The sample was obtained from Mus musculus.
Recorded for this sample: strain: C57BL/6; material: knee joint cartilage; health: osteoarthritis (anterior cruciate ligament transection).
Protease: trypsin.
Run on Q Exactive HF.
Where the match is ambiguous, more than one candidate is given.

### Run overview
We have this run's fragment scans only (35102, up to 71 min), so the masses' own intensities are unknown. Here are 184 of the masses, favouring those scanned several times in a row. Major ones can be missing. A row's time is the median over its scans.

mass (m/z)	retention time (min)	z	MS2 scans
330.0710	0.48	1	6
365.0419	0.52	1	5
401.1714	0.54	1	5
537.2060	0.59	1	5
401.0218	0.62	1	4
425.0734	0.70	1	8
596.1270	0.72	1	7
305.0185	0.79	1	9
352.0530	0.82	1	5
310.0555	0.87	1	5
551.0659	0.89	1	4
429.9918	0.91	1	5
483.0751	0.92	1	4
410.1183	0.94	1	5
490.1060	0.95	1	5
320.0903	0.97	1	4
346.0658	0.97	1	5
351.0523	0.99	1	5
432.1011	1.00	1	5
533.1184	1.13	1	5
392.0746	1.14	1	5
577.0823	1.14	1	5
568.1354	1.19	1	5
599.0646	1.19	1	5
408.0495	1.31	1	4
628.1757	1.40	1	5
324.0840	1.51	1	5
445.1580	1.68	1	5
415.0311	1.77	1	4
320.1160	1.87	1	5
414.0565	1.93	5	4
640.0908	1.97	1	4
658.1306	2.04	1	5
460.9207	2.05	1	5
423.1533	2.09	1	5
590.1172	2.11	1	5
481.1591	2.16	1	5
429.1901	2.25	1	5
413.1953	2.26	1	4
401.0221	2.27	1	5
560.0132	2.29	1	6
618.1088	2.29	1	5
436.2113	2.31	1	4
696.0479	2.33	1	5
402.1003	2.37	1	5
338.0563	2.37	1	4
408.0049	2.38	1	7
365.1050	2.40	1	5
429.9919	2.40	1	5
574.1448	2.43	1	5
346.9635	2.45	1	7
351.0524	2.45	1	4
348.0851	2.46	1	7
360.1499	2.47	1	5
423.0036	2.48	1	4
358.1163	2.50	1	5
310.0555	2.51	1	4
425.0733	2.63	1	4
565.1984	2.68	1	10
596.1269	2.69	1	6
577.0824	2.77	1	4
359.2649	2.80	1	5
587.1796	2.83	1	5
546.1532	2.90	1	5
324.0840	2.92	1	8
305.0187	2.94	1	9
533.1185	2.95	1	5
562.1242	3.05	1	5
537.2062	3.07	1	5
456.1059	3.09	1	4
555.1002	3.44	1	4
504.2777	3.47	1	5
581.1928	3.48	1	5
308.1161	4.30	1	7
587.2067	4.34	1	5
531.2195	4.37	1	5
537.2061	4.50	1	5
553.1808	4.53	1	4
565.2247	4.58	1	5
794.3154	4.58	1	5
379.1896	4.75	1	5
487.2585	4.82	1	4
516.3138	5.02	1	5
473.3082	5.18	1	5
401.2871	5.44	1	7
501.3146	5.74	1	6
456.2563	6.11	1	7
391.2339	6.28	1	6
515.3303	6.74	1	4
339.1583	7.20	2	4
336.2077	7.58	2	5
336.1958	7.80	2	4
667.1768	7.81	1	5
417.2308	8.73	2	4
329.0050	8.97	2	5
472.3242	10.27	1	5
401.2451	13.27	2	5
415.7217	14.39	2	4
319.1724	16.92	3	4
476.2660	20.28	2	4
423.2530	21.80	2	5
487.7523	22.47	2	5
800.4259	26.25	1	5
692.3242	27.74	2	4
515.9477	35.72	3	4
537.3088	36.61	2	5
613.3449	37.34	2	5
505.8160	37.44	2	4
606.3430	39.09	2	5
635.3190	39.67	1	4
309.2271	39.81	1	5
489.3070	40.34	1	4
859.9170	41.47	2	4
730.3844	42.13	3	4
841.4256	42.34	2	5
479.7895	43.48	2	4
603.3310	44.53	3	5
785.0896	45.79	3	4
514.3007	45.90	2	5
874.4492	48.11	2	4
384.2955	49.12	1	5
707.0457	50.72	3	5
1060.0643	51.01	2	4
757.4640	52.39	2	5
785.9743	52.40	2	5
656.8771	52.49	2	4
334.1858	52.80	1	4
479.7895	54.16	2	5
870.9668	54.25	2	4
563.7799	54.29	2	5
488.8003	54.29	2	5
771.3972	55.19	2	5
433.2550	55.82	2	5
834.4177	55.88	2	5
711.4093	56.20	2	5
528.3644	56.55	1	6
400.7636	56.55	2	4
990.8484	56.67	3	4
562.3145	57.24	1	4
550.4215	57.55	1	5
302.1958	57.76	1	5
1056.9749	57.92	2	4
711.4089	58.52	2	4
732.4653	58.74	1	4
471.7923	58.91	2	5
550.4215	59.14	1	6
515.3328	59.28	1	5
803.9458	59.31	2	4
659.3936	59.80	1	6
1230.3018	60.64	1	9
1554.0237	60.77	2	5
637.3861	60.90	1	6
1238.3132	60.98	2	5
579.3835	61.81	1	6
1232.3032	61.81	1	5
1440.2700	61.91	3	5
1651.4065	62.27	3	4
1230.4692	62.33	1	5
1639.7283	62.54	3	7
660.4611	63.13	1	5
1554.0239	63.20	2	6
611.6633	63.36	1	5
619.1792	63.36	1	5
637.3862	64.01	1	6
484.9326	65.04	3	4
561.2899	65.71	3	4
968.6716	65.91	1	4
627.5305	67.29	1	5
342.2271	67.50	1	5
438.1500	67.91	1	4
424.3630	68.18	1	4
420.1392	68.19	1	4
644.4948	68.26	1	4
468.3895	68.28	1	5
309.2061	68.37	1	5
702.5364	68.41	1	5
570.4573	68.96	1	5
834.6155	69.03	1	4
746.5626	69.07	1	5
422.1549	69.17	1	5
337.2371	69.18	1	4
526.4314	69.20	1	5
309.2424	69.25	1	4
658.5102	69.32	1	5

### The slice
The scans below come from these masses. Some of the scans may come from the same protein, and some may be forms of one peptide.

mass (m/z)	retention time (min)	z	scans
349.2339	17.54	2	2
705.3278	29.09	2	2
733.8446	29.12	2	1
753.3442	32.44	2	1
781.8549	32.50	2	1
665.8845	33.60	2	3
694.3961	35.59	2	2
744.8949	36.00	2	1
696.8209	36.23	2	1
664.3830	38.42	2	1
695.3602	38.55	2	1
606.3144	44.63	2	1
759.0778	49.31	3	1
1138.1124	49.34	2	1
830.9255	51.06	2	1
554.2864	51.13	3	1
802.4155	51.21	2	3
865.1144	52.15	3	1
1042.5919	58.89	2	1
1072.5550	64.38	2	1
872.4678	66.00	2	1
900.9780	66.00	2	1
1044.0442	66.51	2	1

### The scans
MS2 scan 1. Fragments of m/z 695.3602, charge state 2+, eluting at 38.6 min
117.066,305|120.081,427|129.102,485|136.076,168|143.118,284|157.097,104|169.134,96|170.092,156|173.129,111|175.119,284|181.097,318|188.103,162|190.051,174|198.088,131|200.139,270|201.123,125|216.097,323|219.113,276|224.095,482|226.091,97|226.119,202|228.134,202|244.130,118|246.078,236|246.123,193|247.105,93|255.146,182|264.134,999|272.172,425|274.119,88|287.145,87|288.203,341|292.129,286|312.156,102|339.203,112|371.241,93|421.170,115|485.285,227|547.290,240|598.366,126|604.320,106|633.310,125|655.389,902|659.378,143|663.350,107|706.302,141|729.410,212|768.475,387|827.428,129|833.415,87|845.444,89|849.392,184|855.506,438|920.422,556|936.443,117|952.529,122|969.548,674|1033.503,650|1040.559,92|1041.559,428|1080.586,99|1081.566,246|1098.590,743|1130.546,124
Matched peaks: a1 (117.066), immonium F (120.081), int. SL-CO (173.129), y1 (175.119), int. IN-CO (200.139), int. SL (201.123), int. IN (228.134), y2-NH3 (255.146), a2 (264.134), y2 (272.172), b2-H2O (274.119), b2 (292.129), y3 (371.241), b3 (421.170), y4 (485.285), y5 (598.366), y6 (655.389), y7 (768.475), y8 (855.506), y9-NH3 (952.529), y9 (969.548), y10-H2O (1080.586), y10-NH3 (1081.566), y10 (1098.590)
Leading candidate: (+57.02)-SFENSLGINVPR [60%]
Source protein: UTP--glucose-1-phosphate uridylyltransferase (Ugp2, Q91ZJ5), if the peptide is right

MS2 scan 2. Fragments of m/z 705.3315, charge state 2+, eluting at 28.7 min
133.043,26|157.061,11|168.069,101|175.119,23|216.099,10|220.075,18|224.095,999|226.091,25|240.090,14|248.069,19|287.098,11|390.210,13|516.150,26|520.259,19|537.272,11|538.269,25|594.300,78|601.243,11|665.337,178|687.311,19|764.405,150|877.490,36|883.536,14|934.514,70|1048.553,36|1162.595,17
Matched peaks: a1 (133.043), y1 (175.119), a2 (220.075), b2 (248.069), y3 (390.210), b5-NH3 (516.150), y4 (537.272), y5 (594.300), y6 (665.337), y7 (764.405), y8 (877.490), y9 (934.514), y10 (1048.553), y11 (1162.595)
Leading candidate: C(+57.02)SNNGLVAGFQSR [99%]
Source protein: Dermatopontin (Dpt, Q9QZZ6)

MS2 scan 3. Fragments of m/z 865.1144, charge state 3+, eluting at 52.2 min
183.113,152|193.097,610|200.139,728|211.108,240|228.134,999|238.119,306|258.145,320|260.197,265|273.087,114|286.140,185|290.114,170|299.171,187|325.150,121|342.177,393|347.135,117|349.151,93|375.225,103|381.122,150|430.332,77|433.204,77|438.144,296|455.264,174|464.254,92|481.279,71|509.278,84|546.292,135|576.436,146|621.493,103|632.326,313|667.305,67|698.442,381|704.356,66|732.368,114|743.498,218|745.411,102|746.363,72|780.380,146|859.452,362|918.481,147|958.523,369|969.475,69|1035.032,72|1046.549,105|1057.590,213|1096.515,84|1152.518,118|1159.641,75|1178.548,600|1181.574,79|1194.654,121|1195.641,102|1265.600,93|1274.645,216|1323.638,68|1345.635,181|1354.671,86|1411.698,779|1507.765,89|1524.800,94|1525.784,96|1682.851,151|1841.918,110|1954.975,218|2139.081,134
Matched peaks: a2 (200.139), b2-NH3 (211.108), b2 (228.134), y2 (260.197), int. NLA (299.171), b3-NH3 (325.150), b3 (342.177), y3 (375.225), b4 (455.264), b5-NH3 (509.278), y6 (632.326), y7 (745.411), y8 (859.452), y9 (958.523), y19-NH3++ (969.475), y10 (1057.590), y11 (1194.654), y12 (1354.671), y13 (1411.698), y14-NH3 (1507.765), y14 (1524.800), y16 (1682.851), y19 (1954.975), y21 (2139.081)
Leading candidate: NLNLALNSASAIGC(+57.02)HVVNIGAEDLK [99%]
Source protein: Plastin-2 (Lcp1, Q61233)

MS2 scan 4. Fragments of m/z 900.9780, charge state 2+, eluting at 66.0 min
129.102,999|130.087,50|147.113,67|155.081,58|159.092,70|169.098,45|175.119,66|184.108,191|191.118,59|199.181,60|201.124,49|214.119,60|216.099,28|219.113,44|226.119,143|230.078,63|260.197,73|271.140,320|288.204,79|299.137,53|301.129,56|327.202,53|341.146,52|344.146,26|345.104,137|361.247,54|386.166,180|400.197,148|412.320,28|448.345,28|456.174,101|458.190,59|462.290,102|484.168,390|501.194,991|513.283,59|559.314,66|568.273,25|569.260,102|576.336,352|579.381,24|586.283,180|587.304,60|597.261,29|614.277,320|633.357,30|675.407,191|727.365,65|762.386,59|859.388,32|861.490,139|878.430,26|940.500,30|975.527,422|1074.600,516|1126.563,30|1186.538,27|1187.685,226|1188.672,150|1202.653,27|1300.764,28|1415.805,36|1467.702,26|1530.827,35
Matched peaks: a1 (129.102), y1-NH3 (130.087), y1 (147.113), immonium W (159.092), int. VN (214.119), int. NT (216.099), int. ND (230.078), y2 (260.197), b2 (271.140), int. NW (301.129), int. IVN (327.202), int. DDI (344.146), int. NDD (345.104), y3 (361.247), b3 (386.166), int. VNW (400.197), int. NDDI (458.190), y4 (462.290), b4-NH3 (484.168), b4 (501.194), int. IVNW (513.283), y5-NH3 (559.314), y5 (576.336), a5 (586.283), b5-NH3 (597.261), b5 (614.277), y6 (675.407), b6 (727.365), y7 (861.490), y8 (975.527), y9 (1074.600), b9 (1126.563), y10 (1187.685), y11 (1300.764), y12 (1415.805), y13 (1530.827)
Leading candidate: (+57.02)-VNDDIIVNWVNTTLK [70%]
Source protein: Plastin-2 (Lcp1, Q61233), if the peptide is right

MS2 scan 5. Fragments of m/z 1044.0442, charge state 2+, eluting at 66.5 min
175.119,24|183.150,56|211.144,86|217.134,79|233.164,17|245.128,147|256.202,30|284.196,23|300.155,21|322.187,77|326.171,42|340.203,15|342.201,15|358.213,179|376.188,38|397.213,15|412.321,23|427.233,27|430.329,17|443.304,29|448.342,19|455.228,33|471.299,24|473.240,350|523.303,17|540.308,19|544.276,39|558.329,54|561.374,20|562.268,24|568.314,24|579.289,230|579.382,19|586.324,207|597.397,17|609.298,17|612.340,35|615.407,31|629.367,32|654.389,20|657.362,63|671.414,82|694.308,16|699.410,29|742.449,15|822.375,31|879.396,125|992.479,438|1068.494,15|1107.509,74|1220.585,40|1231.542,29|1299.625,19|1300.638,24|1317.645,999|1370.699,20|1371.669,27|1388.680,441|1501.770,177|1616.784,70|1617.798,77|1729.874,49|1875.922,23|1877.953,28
Matched peaks: y1 (175.119), a2 (183.150), b2 (211.144), int. PF-CO (217.134), int. PF (245.128), int. DIA (300.155), y2 (322.187), int. PLD (326.171), b3-H2O (340.203), int. LDI (342.201), b3 (358.213), int. FLD (376.188), a4 (443.304), b4 (471.299), int. PFLD (473.240), a5 (558.329), y4-NH3 (562.268), b5-H2O (568.314), y4 (579.289), b5 (586.324), int. PFLDIA (657.362), a6 (671.414), b6 (699.410), y7 (822.375), y8 (879.396), y9 (992.479), y10 (1107.509), y11 (1220.585), y12-H2O (1299.625), y12-H2O M+1 (1300.638), y12 (1317.645), y13 (1388.680), y14 (1501.770), y15 (1616.784), y15 M+1 (1617.798), y16 (1729.874)
Leading candidate: LPFLDIAPLDIGGADQEFR [99%]
Source protein: Collagen alpha-2(I) chain (Col1a2, Q01149)

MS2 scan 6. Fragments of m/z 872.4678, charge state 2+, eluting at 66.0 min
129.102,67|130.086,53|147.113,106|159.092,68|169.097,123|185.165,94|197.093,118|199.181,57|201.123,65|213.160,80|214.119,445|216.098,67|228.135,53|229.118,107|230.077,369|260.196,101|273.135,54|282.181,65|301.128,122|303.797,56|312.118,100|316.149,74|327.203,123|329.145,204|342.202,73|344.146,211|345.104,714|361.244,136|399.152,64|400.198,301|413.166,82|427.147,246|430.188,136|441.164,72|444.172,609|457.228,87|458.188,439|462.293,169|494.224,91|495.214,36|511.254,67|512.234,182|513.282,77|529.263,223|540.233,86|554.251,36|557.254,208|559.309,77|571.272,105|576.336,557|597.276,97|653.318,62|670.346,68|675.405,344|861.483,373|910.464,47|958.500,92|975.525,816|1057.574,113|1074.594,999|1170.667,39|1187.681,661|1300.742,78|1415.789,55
Matched peaks: y1-H2O (129.102), y1-NH3 (130.086), y1 (147.113), immonium W (159.092), int. IV-CO (185.165), b2-NH3 (197.093), int. DI-CO (201.123), int. IV (213.160), b2 (214.119), int. NT (216.098), int. DI (229.118), int. ND (230.077), y2 (260.196), int. NW-CO (273.135), int. NW (301.128), b3-NH3 (312.118), int. IVN (327.203), b3 (329.145), int. DII (342.202), int. DDI (344.146), int. NDD (345.104), y3 (361.244), int. VNW (400.198), b4-NH3 (427.147), b4 (444.172), int. DDII (457.228), int. NDDI (458.188), y4 (462.293), int. IVNW (513.282), a5 (529.263), b5-NH3 (540.233), b5 (557.254), y5-NH3 (559.309), y5 (576.336), b6-NH3 (653.318), b6 (670.346), y6 (675.405), y7 (861.483), y8-NH3 (958.500), y8 (975.525), y9-NH3 (1057.574), y9 (1074.594), y10 (1187.681), y12 (1415.789)
Leading candidate: VNDDIIVNWVNTTLK [99%]
Source protein: Plastin-2 (Lcp1, Q61233)

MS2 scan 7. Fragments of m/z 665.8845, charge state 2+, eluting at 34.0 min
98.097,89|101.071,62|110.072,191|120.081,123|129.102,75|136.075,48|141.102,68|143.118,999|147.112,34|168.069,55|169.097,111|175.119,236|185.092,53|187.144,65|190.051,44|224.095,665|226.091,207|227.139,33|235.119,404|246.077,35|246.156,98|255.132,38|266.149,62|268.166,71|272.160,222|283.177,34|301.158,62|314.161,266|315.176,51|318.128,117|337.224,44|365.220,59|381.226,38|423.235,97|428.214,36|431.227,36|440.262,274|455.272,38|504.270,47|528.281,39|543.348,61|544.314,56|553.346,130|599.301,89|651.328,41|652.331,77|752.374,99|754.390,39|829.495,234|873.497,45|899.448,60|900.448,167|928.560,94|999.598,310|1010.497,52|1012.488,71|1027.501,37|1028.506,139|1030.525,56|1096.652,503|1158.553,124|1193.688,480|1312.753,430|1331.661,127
Matched peaks: immonium H (110.072), immonium Y (136.075), y1 (175.119), b2 (235.119), y2 (246.156), int. PPA (266.149), int. PAV (268.166), b3-H2O (314.161), int. PPAV (365.220), y4-NH3 (423.235), int. PAVY (431.227), y4 (440.262), int. PPAVY (528.281), int. PAVYL (544.314), y5 (553.346), y7 (829.495), b8-H2O (873.497), y8 (928.560), y9 (999.598), y10 (1096.652)
Leading candidate: HPPAVYLLPPAR [99%]
Source protein: Immunoglobulin heavy constant mu (Ighm, P01872)

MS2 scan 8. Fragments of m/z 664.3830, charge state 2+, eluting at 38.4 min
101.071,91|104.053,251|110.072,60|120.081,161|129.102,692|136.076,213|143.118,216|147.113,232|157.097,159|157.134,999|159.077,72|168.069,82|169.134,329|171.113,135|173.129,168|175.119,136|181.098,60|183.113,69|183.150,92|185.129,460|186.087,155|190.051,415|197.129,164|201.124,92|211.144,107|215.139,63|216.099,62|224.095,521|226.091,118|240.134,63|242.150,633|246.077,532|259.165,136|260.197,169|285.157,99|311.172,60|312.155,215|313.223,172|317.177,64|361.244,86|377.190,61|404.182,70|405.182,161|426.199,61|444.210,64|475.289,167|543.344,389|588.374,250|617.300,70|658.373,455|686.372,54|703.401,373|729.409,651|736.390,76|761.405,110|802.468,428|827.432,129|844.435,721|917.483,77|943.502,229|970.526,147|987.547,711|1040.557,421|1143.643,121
Matched peaks: immonium Q (101.071), y1-H2O (129.102), y1 (147.113), a2 (157.134), b2 (185.129), b3 (242.150), y2 (260.197), int. VGQ (285.157), y3 (361.244), int. DLNT (444.210), y4 (475.289), y5 (588.374), y6-NH3 (686.372), y6 (703.401), y7 (802.468), y9-NH3 (970.526), y9 (987.547), y11 (1143.643)
Leading candidate: AIGVGQVDLNTLK [99%]
Source protein: Matrilin-2 (Matn2, O08746)

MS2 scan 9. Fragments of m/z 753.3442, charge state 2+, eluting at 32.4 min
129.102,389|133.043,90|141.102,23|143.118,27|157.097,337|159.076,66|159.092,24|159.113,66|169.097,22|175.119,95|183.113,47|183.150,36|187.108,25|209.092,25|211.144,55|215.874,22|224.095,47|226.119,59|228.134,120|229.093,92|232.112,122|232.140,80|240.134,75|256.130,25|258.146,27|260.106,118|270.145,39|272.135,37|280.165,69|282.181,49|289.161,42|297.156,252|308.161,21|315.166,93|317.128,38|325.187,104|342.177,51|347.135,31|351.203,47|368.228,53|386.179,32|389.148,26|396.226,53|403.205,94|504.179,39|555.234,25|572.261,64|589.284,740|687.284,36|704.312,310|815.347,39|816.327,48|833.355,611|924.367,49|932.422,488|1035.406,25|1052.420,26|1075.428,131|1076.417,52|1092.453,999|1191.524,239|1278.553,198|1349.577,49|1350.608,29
Matched peaks: a2 (129.102), immonium C(cam) (133.043), b2 (157.097), int. AS (159.076), immonium W (159.092), int. SV-CO (159.113), int. SV-H2O (169.097), y1 (175.119), int. SV (187.108), b3 (228.134), int. NN (229.093), int. VC(+57.02)-CO (232.112), int. VAS-H2O (240.134), int. VAS (258.146), int. VC(+57.02) (260.106), y2-NH3 (272.135), y2 (289.161), b4-H2O (297.156), b4 (315.166), y3-NH3 (386.179), int. C(+57.02)VE (389.148), b5-H2O (396.226), y3 (403.205), int. C(+57.02)VED (504.179), y4-NH3 (572.261), y4 (589.284), y5-NH3 (687.284), y5 (704.312), y6-H2O (815.347), y6-NH3 (816.327), y6 (833.355), y7 (932.422), y8-NH3 (1075.428), y8 (1092.453), y9 (1191.524), y10 (1278.553)
Leading candidate: GVASVC(+57.02)VEDWNNR [99%]
Source protein: Immunoglobulin heavy constant mu (Ighm, P01872)

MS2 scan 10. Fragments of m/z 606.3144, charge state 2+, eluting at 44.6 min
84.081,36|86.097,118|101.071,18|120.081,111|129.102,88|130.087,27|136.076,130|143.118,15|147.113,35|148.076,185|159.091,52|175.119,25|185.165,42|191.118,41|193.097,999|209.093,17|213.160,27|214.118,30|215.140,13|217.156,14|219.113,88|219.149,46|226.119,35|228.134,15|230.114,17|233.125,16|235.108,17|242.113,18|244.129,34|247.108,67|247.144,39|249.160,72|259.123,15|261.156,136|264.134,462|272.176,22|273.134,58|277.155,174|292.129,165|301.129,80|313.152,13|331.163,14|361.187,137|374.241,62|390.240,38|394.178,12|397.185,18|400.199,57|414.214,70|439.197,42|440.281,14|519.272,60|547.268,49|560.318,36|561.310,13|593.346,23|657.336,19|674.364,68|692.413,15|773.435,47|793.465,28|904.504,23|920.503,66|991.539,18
Matched peaks: immonium K-NH3 (84.081), immonium L/I (86.097), immonium F (120.081), y1-H2O (129.102), y1-NH3 (130.087), immonium Y (136.076), y1 (147.113), immonium W (159.091), int. AF-CO (191.118), a1 (193.097), int. VN (214.118), int. AF (219.113), int. FV-CO (219.149), int. IN (228.134), y2-NH3 (244.129), int. FV (247.144), y2 (261.156), a2 (264.134), int. NW-CO (273.134), b2 (292.129), int. NW (301.129), int. FVN (361.187), y3 (374.241), int. VNW (400.199), int. NWI (414.214), b3 (439.197), int. FVNW (547.268), y4 (560.318), y5-NH3 (657.336), y5 (674.364), y6 (773.435), y7 (920.503), y8 (991.539)
Leading candidate: (+57.02)-YAFVNWINK [90%]
Source protein: Plastin-2 (Lcp1, Q61233) (or a close relative)

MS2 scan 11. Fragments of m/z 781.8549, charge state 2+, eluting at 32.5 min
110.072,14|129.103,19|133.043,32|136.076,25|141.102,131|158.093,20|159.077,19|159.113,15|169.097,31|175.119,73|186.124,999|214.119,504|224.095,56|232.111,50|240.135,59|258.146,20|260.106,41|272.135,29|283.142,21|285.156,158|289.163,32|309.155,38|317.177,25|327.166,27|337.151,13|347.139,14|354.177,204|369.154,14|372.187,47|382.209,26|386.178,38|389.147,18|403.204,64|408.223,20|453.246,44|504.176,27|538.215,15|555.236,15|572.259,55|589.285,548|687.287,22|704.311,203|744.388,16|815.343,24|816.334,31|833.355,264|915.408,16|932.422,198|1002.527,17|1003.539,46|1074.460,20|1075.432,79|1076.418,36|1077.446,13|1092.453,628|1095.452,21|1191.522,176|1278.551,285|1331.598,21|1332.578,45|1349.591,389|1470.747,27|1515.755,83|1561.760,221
Compared with scan 9, this peptide measures about 57.02 Da heavier. Shared peaks include that scan's y3, y4, y5, y6, y7, y8, y9 and y10. Shifted by that mass: scan 9's b2 to 214.119, b3 to 285.156, b4 to 372.187.
Matched peaks: immonium C(cam) (133.043), y1-NH3 (158.093), int. AS (159.077), y1 (175.119), a2 (186.124), b2 (214.119), int. VC(+57.02)-CO (232.111), int. VAS-H2O (240.135), int. VAS (258.146), int. VC(+57.02) (260.106), y2-NH3 (272.135), b3 (285.156), y2 (289.163), int. SVC(+57.02) (347.139), b4-H2O (354.177), b4 (372.187), y3-NH3 (386.178), int. C(+57.02)VE (389.147), y3 (403.204), b5-H2O (453.246), int. C(+57.02)VED (504.176), y8-NH3++ (538.215), y4-NH3 (572.259), y4 (589.285), y5-NH3 (687.287), y5 (704.311), y6-H2O (815.343), y6-NH3 (816.334), y6 (833.355), y7 (932.422), y8-NH3 (1075.432), y8 (1092.453), y9 (1191.522), y10 (1278.551), y11 (1349.591)
Leading candidate: (+57.02)-GVASVC(+57.02)VEDWNNR [70%]
Source protein: Immunoglobulin heavy constant mu (Ighm, P01872), if the peptide is right

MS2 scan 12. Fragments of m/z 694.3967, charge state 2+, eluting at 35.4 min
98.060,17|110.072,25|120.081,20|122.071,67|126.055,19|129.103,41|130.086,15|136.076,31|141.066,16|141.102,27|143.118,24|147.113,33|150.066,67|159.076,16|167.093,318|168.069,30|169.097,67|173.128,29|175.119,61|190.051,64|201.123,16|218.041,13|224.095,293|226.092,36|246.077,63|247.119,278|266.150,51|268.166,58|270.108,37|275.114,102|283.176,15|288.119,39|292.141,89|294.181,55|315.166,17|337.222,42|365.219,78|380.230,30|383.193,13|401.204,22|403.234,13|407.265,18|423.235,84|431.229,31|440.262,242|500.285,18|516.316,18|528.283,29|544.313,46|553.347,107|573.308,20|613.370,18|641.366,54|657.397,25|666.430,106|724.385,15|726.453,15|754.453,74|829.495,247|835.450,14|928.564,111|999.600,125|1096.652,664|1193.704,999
Compared with scan 7, this peptide measures about 57.02 Da heavier. The peaks in common include scan 7's y1, y4, y5, y7, y8, y9 and y10. Moved by the same mass: that scan's b2 to 292.141.
Matched peaks: immonium H (110.072), immonium Y (136.076), int. PA-CO (141.102), a1 (167.093), int. PA (169.097), y1 (175.119), int. PPA (266.150), int. PAV (268.166), b2 (292.141), int. PPAV (365.219), y4-NH3 (423.235), int. PAVY (431.229), y4 (440.262), int. PPAVY (528.283), int. PAVYL (544.313), y5 (553.347), int. PPAVYL (641.366), int. PAVYLL (657.397), y6 (666.430), y7 (829.495), b7 (835.450), y8 (928.564), y9 (999.600), y10 (1096.652), y11 (1193.704)
Leading candidate: (+57.02)-HPPAVYLLPPAR [80%]; or H(+57.02)PPAVYLLPPAR [10%]
Too few site-determining ions to place the modification firmly.
Source protein: Immunoglobulin heavy constant mu (Ighm, P01872)

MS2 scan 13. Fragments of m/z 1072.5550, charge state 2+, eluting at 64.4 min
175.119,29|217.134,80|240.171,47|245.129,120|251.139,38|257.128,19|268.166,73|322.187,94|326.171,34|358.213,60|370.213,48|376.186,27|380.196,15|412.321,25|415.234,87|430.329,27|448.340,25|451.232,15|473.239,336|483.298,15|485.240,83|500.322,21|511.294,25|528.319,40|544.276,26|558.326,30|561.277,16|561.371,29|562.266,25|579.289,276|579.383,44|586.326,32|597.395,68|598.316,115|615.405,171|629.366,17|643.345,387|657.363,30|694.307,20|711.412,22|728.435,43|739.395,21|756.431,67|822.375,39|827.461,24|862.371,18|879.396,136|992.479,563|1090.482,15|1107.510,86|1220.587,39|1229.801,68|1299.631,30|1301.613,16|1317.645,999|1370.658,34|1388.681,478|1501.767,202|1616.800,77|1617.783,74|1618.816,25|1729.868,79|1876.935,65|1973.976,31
Against scan 5, the neutral mass is about 57.02 Da heavier. The peaks in common include that scan's y9, y10, y11, y12, y13, y14, y15 and y16. Moved by the same mass: scan 5's b2 to 268.166, b3 to 415.234, b4 to 528.319, b5 to 643.345, b6 to 756.431.
Matched peaks: y1 (175.119), int. PF-CO (217.134), a2 (240.171), int. PF (245.129), b2 (268.166), y2 (322.187), int. PLD (326.171), int. PFL (358.213), int. FLD (376.186), b3 (415.234), y3 (451.232), int. PFLD (473.239), a4 (500.322), b4 (528.319), y4-H2O (561.277), y4-NH3 (562.266), y4 (579.289), int. PFLDI (586.326), b5 (643.345), int. PFLDIA (657.363), a6 (728.435), b6 (756.431), y7 (822.375), b7 (827.461), y8-NH3 (862.371), y8 (879.396), y9 (992.479), y10-NH3 (1090.482), y10 (1107.510), y11 (1220.587), y12-H2O (1299.631), y12 (1317.645), y13-H2O (1370.658), y13 (1388.681), y14 (1501.767), y15 (1616.800), y16 (1729.868), y17 (1876.935)
Leading candidate: (+57.02)-LPFLDIAPLDIGGADQEFR [70%]
Source protein: Collagen alpha-2(I) chain (Col1a2, Q01149), if the peptide is right

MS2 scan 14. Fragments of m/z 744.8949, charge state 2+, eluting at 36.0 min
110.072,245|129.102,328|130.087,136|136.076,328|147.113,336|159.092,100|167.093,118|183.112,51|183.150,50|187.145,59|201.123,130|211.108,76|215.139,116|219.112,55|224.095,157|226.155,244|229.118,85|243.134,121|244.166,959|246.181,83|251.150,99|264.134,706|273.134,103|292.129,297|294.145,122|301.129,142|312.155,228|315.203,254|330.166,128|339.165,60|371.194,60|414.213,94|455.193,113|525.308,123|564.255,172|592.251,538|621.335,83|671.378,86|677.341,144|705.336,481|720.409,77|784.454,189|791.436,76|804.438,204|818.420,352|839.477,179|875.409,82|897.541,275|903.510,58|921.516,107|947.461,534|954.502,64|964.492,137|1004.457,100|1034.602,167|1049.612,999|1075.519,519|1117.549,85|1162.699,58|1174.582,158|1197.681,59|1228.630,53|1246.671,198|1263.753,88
Matched peaks: immonium H (110.072), y1-H2O (129.102), y1-NH3 (130.087), immonium Y (136.076), y1 (147.113), int. LE-CO (215.139), y2-H2O (226.155), int. LE (243.134), y2 (244.166), int. HL (251.150), a2 (264.134), int. YH-CO (273.134), b2 (292.129), int. YH (301.129), y3 (315.203), int. LEQ (371.194), int. YHL (414.213), b3 (455.193), y5-NH3 (525.308), a4 (564.255), b4 (592.251), y6 (671.378), a5 (677.341), b5 (705.336), y7 (784.454), b6 (818.420), y8 (897.541), b7 (947.461), y9 (1034.602), b8 (1075.519), b9 (1174.582)
Leading candidate: (+57.02)-AYYHLLEQVAPK [75%]
Source protein: Plastin-2 (Lcp1, Q61233), if the peptide is right

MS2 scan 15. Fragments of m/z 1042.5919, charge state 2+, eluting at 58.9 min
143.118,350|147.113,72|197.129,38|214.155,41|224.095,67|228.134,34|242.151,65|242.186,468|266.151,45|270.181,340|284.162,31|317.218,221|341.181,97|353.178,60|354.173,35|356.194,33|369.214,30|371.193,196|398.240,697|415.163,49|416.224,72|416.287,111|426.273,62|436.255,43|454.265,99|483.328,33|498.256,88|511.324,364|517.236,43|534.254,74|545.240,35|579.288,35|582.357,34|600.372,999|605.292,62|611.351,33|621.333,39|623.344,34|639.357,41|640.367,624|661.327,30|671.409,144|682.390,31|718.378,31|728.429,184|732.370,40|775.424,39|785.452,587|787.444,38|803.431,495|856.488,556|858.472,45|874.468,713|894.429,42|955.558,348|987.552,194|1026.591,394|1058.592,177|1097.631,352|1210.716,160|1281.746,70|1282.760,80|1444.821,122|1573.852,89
Matched peaks: a1 (143.118), y1 (147.113), int. QI-CO (214.155), int. VQ (228.134), int. QI (242.151), a2 (242.186), int. PSV-H2O (266.151), b2 (270.181), int. PSV (284.162), y3 (317.218), int. PSVG (341.181), int. QIE (371.193), b3 (398.240), y4 (416.287), int. PSVGI (454.265), a4 (483.328), b4 (511.324), int. QIEY (534.254), y6-H2O (582.357), y6 (600.372), b5-NH3 (623.344), b5 (640.367), y7 (671.409), y8 (728.429), y9 (785.452), b6 (803.431), y10 (856.488), b7 (874.468), y11 (955.558), b8 (987.552), y12 (1026.591), b9 (1058.592), y13 (1097.631), y14 (1210.716), y15 (1281.746), y15 M+1 (1282.760), y16 (1444.821), y17 (1573.852)
Leading candidate: (+57.02)-LVQIEYALAAVAGGAPSVGIK [75%]
Source protein: Proteasome subunit alpha type-2 (Psma2, P49722), if the peptide is right

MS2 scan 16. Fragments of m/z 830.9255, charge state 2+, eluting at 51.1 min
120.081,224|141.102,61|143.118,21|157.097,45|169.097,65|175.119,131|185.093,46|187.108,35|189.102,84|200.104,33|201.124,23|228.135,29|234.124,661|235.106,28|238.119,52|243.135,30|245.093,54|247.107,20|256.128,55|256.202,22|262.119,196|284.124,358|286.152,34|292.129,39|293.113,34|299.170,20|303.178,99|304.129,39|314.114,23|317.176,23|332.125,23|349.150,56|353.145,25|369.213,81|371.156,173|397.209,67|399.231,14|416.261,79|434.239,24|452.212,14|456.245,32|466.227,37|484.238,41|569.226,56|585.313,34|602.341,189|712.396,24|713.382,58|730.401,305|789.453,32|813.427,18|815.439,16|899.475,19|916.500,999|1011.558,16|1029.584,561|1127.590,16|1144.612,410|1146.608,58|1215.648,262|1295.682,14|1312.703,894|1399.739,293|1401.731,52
Matched peaks: immonium F (120.081), int. PA-CO (141.102), int. SP-CO (157.097), int. PA (169.097), y1 (175.119), int. SP (185.093), int. SV (187.108), int. IS (201.124), int. VQ (228.135), a2 (234.124), int. FS (235.106), int. SPA-H2O (238.119), int. SPA (256.128), b2 (262.119), int. PAD (284.124), y2-NH3 (286.152), y2 (303.178), b3 (349.150), int. SPAD (371.156), int. PADI (397.209), y3-NH3 (399.231), y3 (416.261), int. PADIS (484.238), y4-NH3 (585.313), y4 (602.341), y5 (730.401), y7-NH3 (899.475), y7 (916.500), y8 (1029.584), y9-NH3 (1127.590), y9 (1144.612), y10 (1215.648), y11-NH3 (1295.682), y11 (1312.703), y12 (1399.739)
Leading candidate: (+57.02)-GFSPADISVQWLQR [70%]
Source protein: Immunoglobulin heavy constant mu (Ighm, P01872), if the peptide is right

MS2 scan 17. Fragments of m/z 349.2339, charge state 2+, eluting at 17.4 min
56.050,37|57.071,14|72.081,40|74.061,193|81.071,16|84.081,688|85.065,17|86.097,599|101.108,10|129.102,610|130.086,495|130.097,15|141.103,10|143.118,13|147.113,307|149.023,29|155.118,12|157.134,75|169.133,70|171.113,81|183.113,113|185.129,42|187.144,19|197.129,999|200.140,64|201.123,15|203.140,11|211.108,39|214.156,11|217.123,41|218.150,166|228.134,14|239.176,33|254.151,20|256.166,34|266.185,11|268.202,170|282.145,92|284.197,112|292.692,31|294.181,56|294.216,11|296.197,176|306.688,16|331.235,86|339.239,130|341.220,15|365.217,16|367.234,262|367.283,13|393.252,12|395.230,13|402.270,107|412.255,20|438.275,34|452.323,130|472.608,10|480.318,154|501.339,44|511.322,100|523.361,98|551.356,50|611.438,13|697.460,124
Matched peaks: immonium V (72.081), immonium K-NH3 (84.081), immonium L/I (86.097), immonium K (101.108), y1-H2O (129.102), y1-NH3 (130.086), int. VA-CO (143.118), y1 (147.113), int. AL-CO (157.134), a2 (169.133), int. VA (171.113), int. AL (185.129), b2 (197.129), int. AAL (256.166), a3 (268.202), b3 (296.197), y3 (331.235), a4 (339.239), b4 (367.234), y4 (402.270), b5 (438.275), y5 (501.339), a6 (523.361), b6 (551.356), p (697.460)
Leading candidate: VPVAALK [60%]
Source protein: PEST proteolytic signal containing nuclear protein (Pcnp, D6RDQ3), if the peptide is right

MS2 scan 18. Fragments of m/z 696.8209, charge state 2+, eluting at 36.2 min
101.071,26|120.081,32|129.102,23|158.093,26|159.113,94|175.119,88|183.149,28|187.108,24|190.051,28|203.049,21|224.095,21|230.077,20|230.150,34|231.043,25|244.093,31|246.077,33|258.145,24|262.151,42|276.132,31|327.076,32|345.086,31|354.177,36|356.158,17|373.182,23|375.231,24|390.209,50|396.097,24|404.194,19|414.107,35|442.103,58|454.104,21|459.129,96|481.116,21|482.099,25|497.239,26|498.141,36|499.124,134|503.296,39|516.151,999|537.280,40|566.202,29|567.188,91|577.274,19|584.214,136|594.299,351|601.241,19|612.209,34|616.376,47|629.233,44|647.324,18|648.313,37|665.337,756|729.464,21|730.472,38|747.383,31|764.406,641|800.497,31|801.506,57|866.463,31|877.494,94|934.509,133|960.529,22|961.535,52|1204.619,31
Relative to scan 2, the neutral mass is about 17.02 Da lighter. Shared peaks include that scan's y1, y3, y4, y5, y6, y7, y8 and y9. Moved by the same mass: scan 2's b2 to 231.043.
Matched peaks: immonium Q (101.071), immonium F (120.081), y1-NH3 (158.093), y1 (175.119), a2 (203.049), b2 (231.043), y2 (262.151), int. FQ (276.132), b3-H2O (327.076), b3 (345.086), y3-NH3 (373.182), y3 (390.209), int. AGFQ (404.194), b4-NH3 (442.103), b4 (459.129), b5-H2O (498.141), b5-NH3 (499.124), b5 (516.151), y4 (537.280), y5-NH3 (577.274), y5 (594.299), a6 (601.241), b6-NH3 (612.209), b6 (629.233), y6-H2O (647.324), y6-NH3 (648.313), y6 (665.337), y7-NH3 (747.383), y7 (764.406), y8 (877.494), y9 (934.509)
Leading candidate: C(+39.99)SNNGLVAGFQSR [75%]
Source protein: Dermatopontin (Dpt, Q9QZZ6), if the peptide is right

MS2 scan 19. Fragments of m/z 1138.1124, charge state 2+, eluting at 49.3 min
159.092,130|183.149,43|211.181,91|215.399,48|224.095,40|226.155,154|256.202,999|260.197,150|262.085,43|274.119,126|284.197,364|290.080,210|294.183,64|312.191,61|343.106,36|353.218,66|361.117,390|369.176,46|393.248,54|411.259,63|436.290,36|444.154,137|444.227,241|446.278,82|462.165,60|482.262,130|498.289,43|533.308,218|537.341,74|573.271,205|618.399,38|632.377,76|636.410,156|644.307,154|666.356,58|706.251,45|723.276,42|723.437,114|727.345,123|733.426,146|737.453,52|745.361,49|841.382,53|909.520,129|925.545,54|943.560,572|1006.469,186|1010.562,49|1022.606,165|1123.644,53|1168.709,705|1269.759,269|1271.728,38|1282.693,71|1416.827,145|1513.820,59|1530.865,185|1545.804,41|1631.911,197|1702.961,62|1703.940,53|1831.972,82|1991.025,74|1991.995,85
Matched peaks: immonium W (159.092), int. PK (226.155), a2 (256.202), y2 (260.197), int. C(+57.02)E-CO (262.085), int. SW (274.119), b2 (284.197), int. C(+57.02)E (290.080), int. PIT-H2O (294.183), int. PIT (312.191), int. C(+57.02)EA-H2O (343.106), int. C(+57.02)EA (361.117), int. PITV (411.259), int. PKPI (436.290), b3 (444.227), y3 (446.278), int. C(+57.02)EAT (462.165), int. PITVS (498.289), y4 (533.308), int. PKPIT (537.341), b4 (573.271), y5 (632.377), int. PKPITV (636.410), b5 (644.307), b6-H2O (727.345), y6 (733.426), b6 (745.361), b7-H2O (841.382), y8-H2O (925.545), y8 (943.560), b8 (1006.469), y10 (1168.709), y11 (1269.759), y12 (1416.827), y13 (1530.865), y14 (1631.911), y15 (1702.961)
Leading candidate: (+57.02)-LIC(+57.02)EATNFTPKPITVSWLK [75%]
Source protein: Immunoglobulin heavy constant mu (Ighm, P01872), if the peptide is right

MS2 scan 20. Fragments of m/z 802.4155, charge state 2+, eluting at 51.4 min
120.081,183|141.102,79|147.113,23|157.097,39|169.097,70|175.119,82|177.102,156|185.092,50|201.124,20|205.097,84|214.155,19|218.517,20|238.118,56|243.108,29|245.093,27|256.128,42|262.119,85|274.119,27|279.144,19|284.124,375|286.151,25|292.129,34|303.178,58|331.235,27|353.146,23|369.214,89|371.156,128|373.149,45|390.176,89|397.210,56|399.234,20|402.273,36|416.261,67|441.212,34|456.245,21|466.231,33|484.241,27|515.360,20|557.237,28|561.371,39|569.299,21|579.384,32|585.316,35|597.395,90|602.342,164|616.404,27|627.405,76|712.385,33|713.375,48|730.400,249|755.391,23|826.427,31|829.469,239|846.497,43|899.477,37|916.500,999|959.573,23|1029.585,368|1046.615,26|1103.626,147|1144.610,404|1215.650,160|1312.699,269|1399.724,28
Matched peaks: immonium F (120.081), int. PA-CO (141.102), int. SP-CO (157.097), int. PA (169.097), y1 (175.119), a2 (177.102), int. SP (185.092), int. IS (201.124), b2 (205.097), int. SPA-H2O (238.118), int. SPA (256.128), b3-H2O (274.119), int. PAD (284.124), y2-NH3 (286.151), b3 (292.129), y2 (303.178), int. SPAD (371.156), int. PADI (397.210), y3-NH3 (399.234), y3 (416.261), int. PADIS (484.241), b6-H2O (557.237), y4-NH3 (585.316), y4 (602.342), y5-NH3 (713.375), y5 (730.400), y6 (829.469), y7-NH3 (899.477), y7 (916.500), y8 (1029.585), y9 (1144.610), y10 (1215.650), y11 (1312.699), y12 (1399.724)
Leading candidate: GFSPADISVQWLQR [99%]
Source protein: Immunoglobulin heavy constant mu (Ighm, P01872)

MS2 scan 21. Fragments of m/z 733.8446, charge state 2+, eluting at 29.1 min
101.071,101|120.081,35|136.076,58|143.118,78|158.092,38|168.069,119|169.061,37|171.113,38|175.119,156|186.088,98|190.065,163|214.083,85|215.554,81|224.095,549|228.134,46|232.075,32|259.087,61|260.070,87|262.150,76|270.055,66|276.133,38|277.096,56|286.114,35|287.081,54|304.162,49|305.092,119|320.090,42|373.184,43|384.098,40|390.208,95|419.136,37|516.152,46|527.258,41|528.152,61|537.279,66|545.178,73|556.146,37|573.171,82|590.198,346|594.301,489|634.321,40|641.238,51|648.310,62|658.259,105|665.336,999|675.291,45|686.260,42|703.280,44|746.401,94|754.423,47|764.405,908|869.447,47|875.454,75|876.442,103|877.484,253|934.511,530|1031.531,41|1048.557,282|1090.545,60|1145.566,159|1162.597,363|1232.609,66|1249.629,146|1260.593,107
Against scan 2, this peptide measures about 57.03 Da heavier. Shared peaks include scan 2's y4, y5, y6, y7, y8, y9, y10 and y11. Moved by the same mass: that scan's b2 to 305.092.
Matched peaks: immonium Q (101.071), immonium F (120.081), int. GL-CO (143.118), y1-NH3 (158.092), int. GL (171.113), y1 (175.119), a1 (190.065), int. VAG (228.134), y2 (262.150), int. FQ (276.133), a2 (277.096), int. NNG (286.114), b2-H2O (287.081), b2 (305.092), y3-NH3 (373.184), y3 (390.208), b3 (419.136), b4-NH3 (516.152), y4 (537.279), b5-NH3 (573.171), b5 (590.198), y5 (594.301), y6-NH3 (648.310), y6 (665.336), a6 (675.291), b6-NH3 (686.260), b6 (703.280), y7-H2O (746.401), y7 (764.405), y8 (877.484), y9 (934.511), y10-NH3 (1031.531), y10 (1048.557), y11-NH3 (1145.566), y11 (1162.597), y12-NH3 (1232.609), y12 (1249.629)
Leading candidate: (+57.02)-C(+57.02)SNNGLVAGFQSR [90%]
Source protein: Dermatopontin (Dpt, Q9QZZ6)

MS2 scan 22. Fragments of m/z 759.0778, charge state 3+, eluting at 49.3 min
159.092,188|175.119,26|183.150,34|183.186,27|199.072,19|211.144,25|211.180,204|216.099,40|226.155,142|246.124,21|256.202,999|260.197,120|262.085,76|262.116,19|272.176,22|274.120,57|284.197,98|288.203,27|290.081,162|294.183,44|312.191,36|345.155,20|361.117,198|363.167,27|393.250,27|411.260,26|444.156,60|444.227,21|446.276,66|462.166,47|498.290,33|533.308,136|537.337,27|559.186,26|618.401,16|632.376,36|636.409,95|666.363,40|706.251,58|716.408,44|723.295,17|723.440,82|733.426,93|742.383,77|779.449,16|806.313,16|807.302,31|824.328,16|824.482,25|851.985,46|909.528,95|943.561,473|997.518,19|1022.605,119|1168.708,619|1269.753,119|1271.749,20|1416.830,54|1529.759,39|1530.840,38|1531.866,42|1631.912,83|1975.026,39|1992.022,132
Matched peaks: immonium W (159.092), int. PI-CO (183.150), int. PI (211.144), int. TN (216.099), int. PK (226.155), a2 (256.202), y2 (260.197), int. C(+57.02)E-CO (262.085), int. NF (262.116), int. IC(+57.02) (274.120), b2 (284.197), int. C(+57.02)E (290.081), int. PIT-H2O (294.183), int. PIT (312.191), int. TNF-H2O (345.155), int. C(+57.02)EA (361.117), int. TNF (363.167), int. PITV (411.260), b3 (444.227), y3 (446.276), int. C(+57.02)EAT (462.166), int. PITVS (498.290), y4 (533.308), int. PKPIT (537.337), y5 (632.376), int. PKPITV (636.409), y6 (733.426), y15++ (851.985), y8 (943.561), y10 (1168.708), y11 (1269.753), y12 (1416.830), y14 (1631.912), y17 (1992.022)
Leading candidate: (+57.02)-LIC(+57.02)EATNFTPKPITVSWLK [70%]
Source protein: Immunoglobulin heavy constant mu (Ighm, P01872), if the peptide is right

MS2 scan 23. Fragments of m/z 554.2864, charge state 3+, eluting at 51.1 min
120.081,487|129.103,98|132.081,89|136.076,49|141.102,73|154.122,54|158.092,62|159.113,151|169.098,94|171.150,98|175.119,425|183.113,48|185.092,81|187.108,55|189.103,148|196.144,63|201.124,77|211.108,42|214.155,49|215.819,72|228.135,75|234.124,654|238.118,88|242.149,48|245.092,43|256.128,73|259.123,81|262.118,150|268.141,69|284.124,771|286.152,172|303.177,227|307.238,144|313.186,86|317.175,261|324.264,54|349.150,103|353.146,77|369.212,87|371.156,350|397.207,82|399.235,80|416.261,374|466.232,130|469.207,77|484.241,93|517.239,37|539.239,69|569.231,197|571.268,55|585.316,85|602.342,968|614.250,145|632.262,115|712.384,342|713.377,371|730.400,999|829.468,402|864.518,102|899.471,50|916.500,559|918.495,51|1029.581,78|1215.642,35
Against scan 20, this peptide measures about 57.02 Da heavier. Recurring here: scan 20's y2, y3, y4, y5, y6, y7, y8 and y10. Moved by the same mass: scan 20's b2 to 262.118, b3 to 349.150.
Matched peaks: immonium F (120.081), int. PA-CO (141.102), y1-NH3 (158.092), int. SV-CO (159.113), int. PA (169.098), y1 (175.119), int. IS-H2O (183.113), int. SP (185.092), int. SV (187.108), int. IS (201.124), int. LQ-CO (214.155), int. VQ (228.135), a2 (234.124), int. SPA-H2O (238.118), int. LQ (242.149), int. SPA (256.128), b2 (262.118), int. PAD (284.124), y2-NH3 (286.152), y2 (303.177), b3 (349.150), int. SPAD (371.156), int. PADI (397.207), y3-NH3 (399.235), y3 (416.261), int. PADIS (484.241), b5 (517.239), y4-NH3 (585.316), y4 (602.342), b6 (632.262), y5-NH3 (713.377), y5 (730.400), y6 (829.468), y7-NH3 (899.471), y7 (916.500), y8 (1029.581), y10 (1215.642)
Leading candidate: (+57.02)-GFSPADISVQWLQR [65%]
Source protein: Immunoglobulin heavy constant mu (Ighm, P01872), if the peptide is right

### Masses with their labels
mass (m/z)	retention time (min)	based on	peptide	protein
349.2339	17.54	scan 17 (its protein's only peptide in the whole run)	VPVAALK (uncertain)	Pcnp, if the peptide is right (rests on one peptide)
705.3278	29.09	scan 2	C(+57.02)SNNGLVAGFQSR	Dpt
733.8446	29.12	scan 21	(+57.02)-C(+57.02)SNNGLVAGFQSR	Dpt
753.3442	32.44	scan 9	GVASVC(+57.02)VEDWNNR	Ighm
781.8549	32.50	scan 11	(+57.02)-GVASVC(+57.02)VEDWNNR (uncertain)	Ighm, if the peptide is right
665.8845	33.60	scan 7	HPPAVYLLPPAR	Ighm
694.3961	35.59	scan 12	(+57.02)-HPPAVYLLPPAR (site uncertain)	Ighm
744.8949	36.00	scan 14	(+57.02)-AYYHLLEQVAPK (uncertain)	Lcp1, if the peptide is right
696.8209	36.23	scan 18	C(+39.99)SNNGLVAGFQSR (uncertain)	Dpt, if the peptide is right
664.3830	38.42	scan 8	AIGVGQVDLNTLK	Matn2
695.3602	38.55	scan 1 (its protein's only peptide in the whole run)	(+57.02)-SFENSLGINVPR (uncertain)	Ugp2, if the peptide is right (rests on one peptide)
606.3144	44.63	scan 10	(+57.02)-YAFVNWINK	Lcp1 (or a close relative)
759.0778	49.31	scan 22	(+57.02)-LIC(+57.02)EATNFTPKPITVSWLK (uncertain)	Ighm, if the peptide is right
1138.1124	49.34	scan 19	(+57.02)-LIC(+57.02)EATNFTPKPITVSWLK (uncertain)	Ighm, if the peptide is right
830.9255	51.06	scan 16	(+57.02)-GFSPADISVQWLQR (uncertain)	Ighm, if the peptide is right
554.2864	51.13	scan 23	(+57.02)-GFSPADISVQWLQR (uncertain)	Ighm, if the peptide is right
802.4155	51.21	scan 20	GFSPADISVQWLQR	Ighm
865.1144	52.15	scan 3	NLNLALNSASAIGC(+57.02)HVVNIGAEDLK	Lcp1
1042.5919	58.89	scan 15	(+57.02)-LVQIEYALAAVAGGAPSVGIK (uncertain)	Psma2, if the peptide is right
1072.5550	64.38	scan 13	(+57.02)-LPFLDIAPLDIGGADQEFR (uncertain)	Col1a2, if the peptide is right
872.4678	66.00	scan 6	VNDDIIVNWVNTTLK	Lcp1
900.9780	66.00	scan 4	(+57.02)-VNDDIIVNWVNTTLK (uncertain)	Lcp1, if the peptide is right
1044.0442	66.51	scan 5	LPFLDIAPLDIGGADQEFR	Col1a2

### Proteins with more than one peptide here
- Scans 3, 6 and 10: 3 peptides of Plastin-2 (Lcp1, Q61233). These scans cover residues 124-132, 193-217 and 516-530 of its 627 residues. 1 of the peptides could also come from a close relative. Scans 4 and 14 may belong here too.
- Scans 7, 9, 12 and 20: 3 peptides of Immunoglobulin heavy constant mu (Ighm, P01872). These scans cover residues 287-299, 328-339 and 356-369 of its 454 residues. Scans 11, 16, 19, 22 and 23 may belong here too.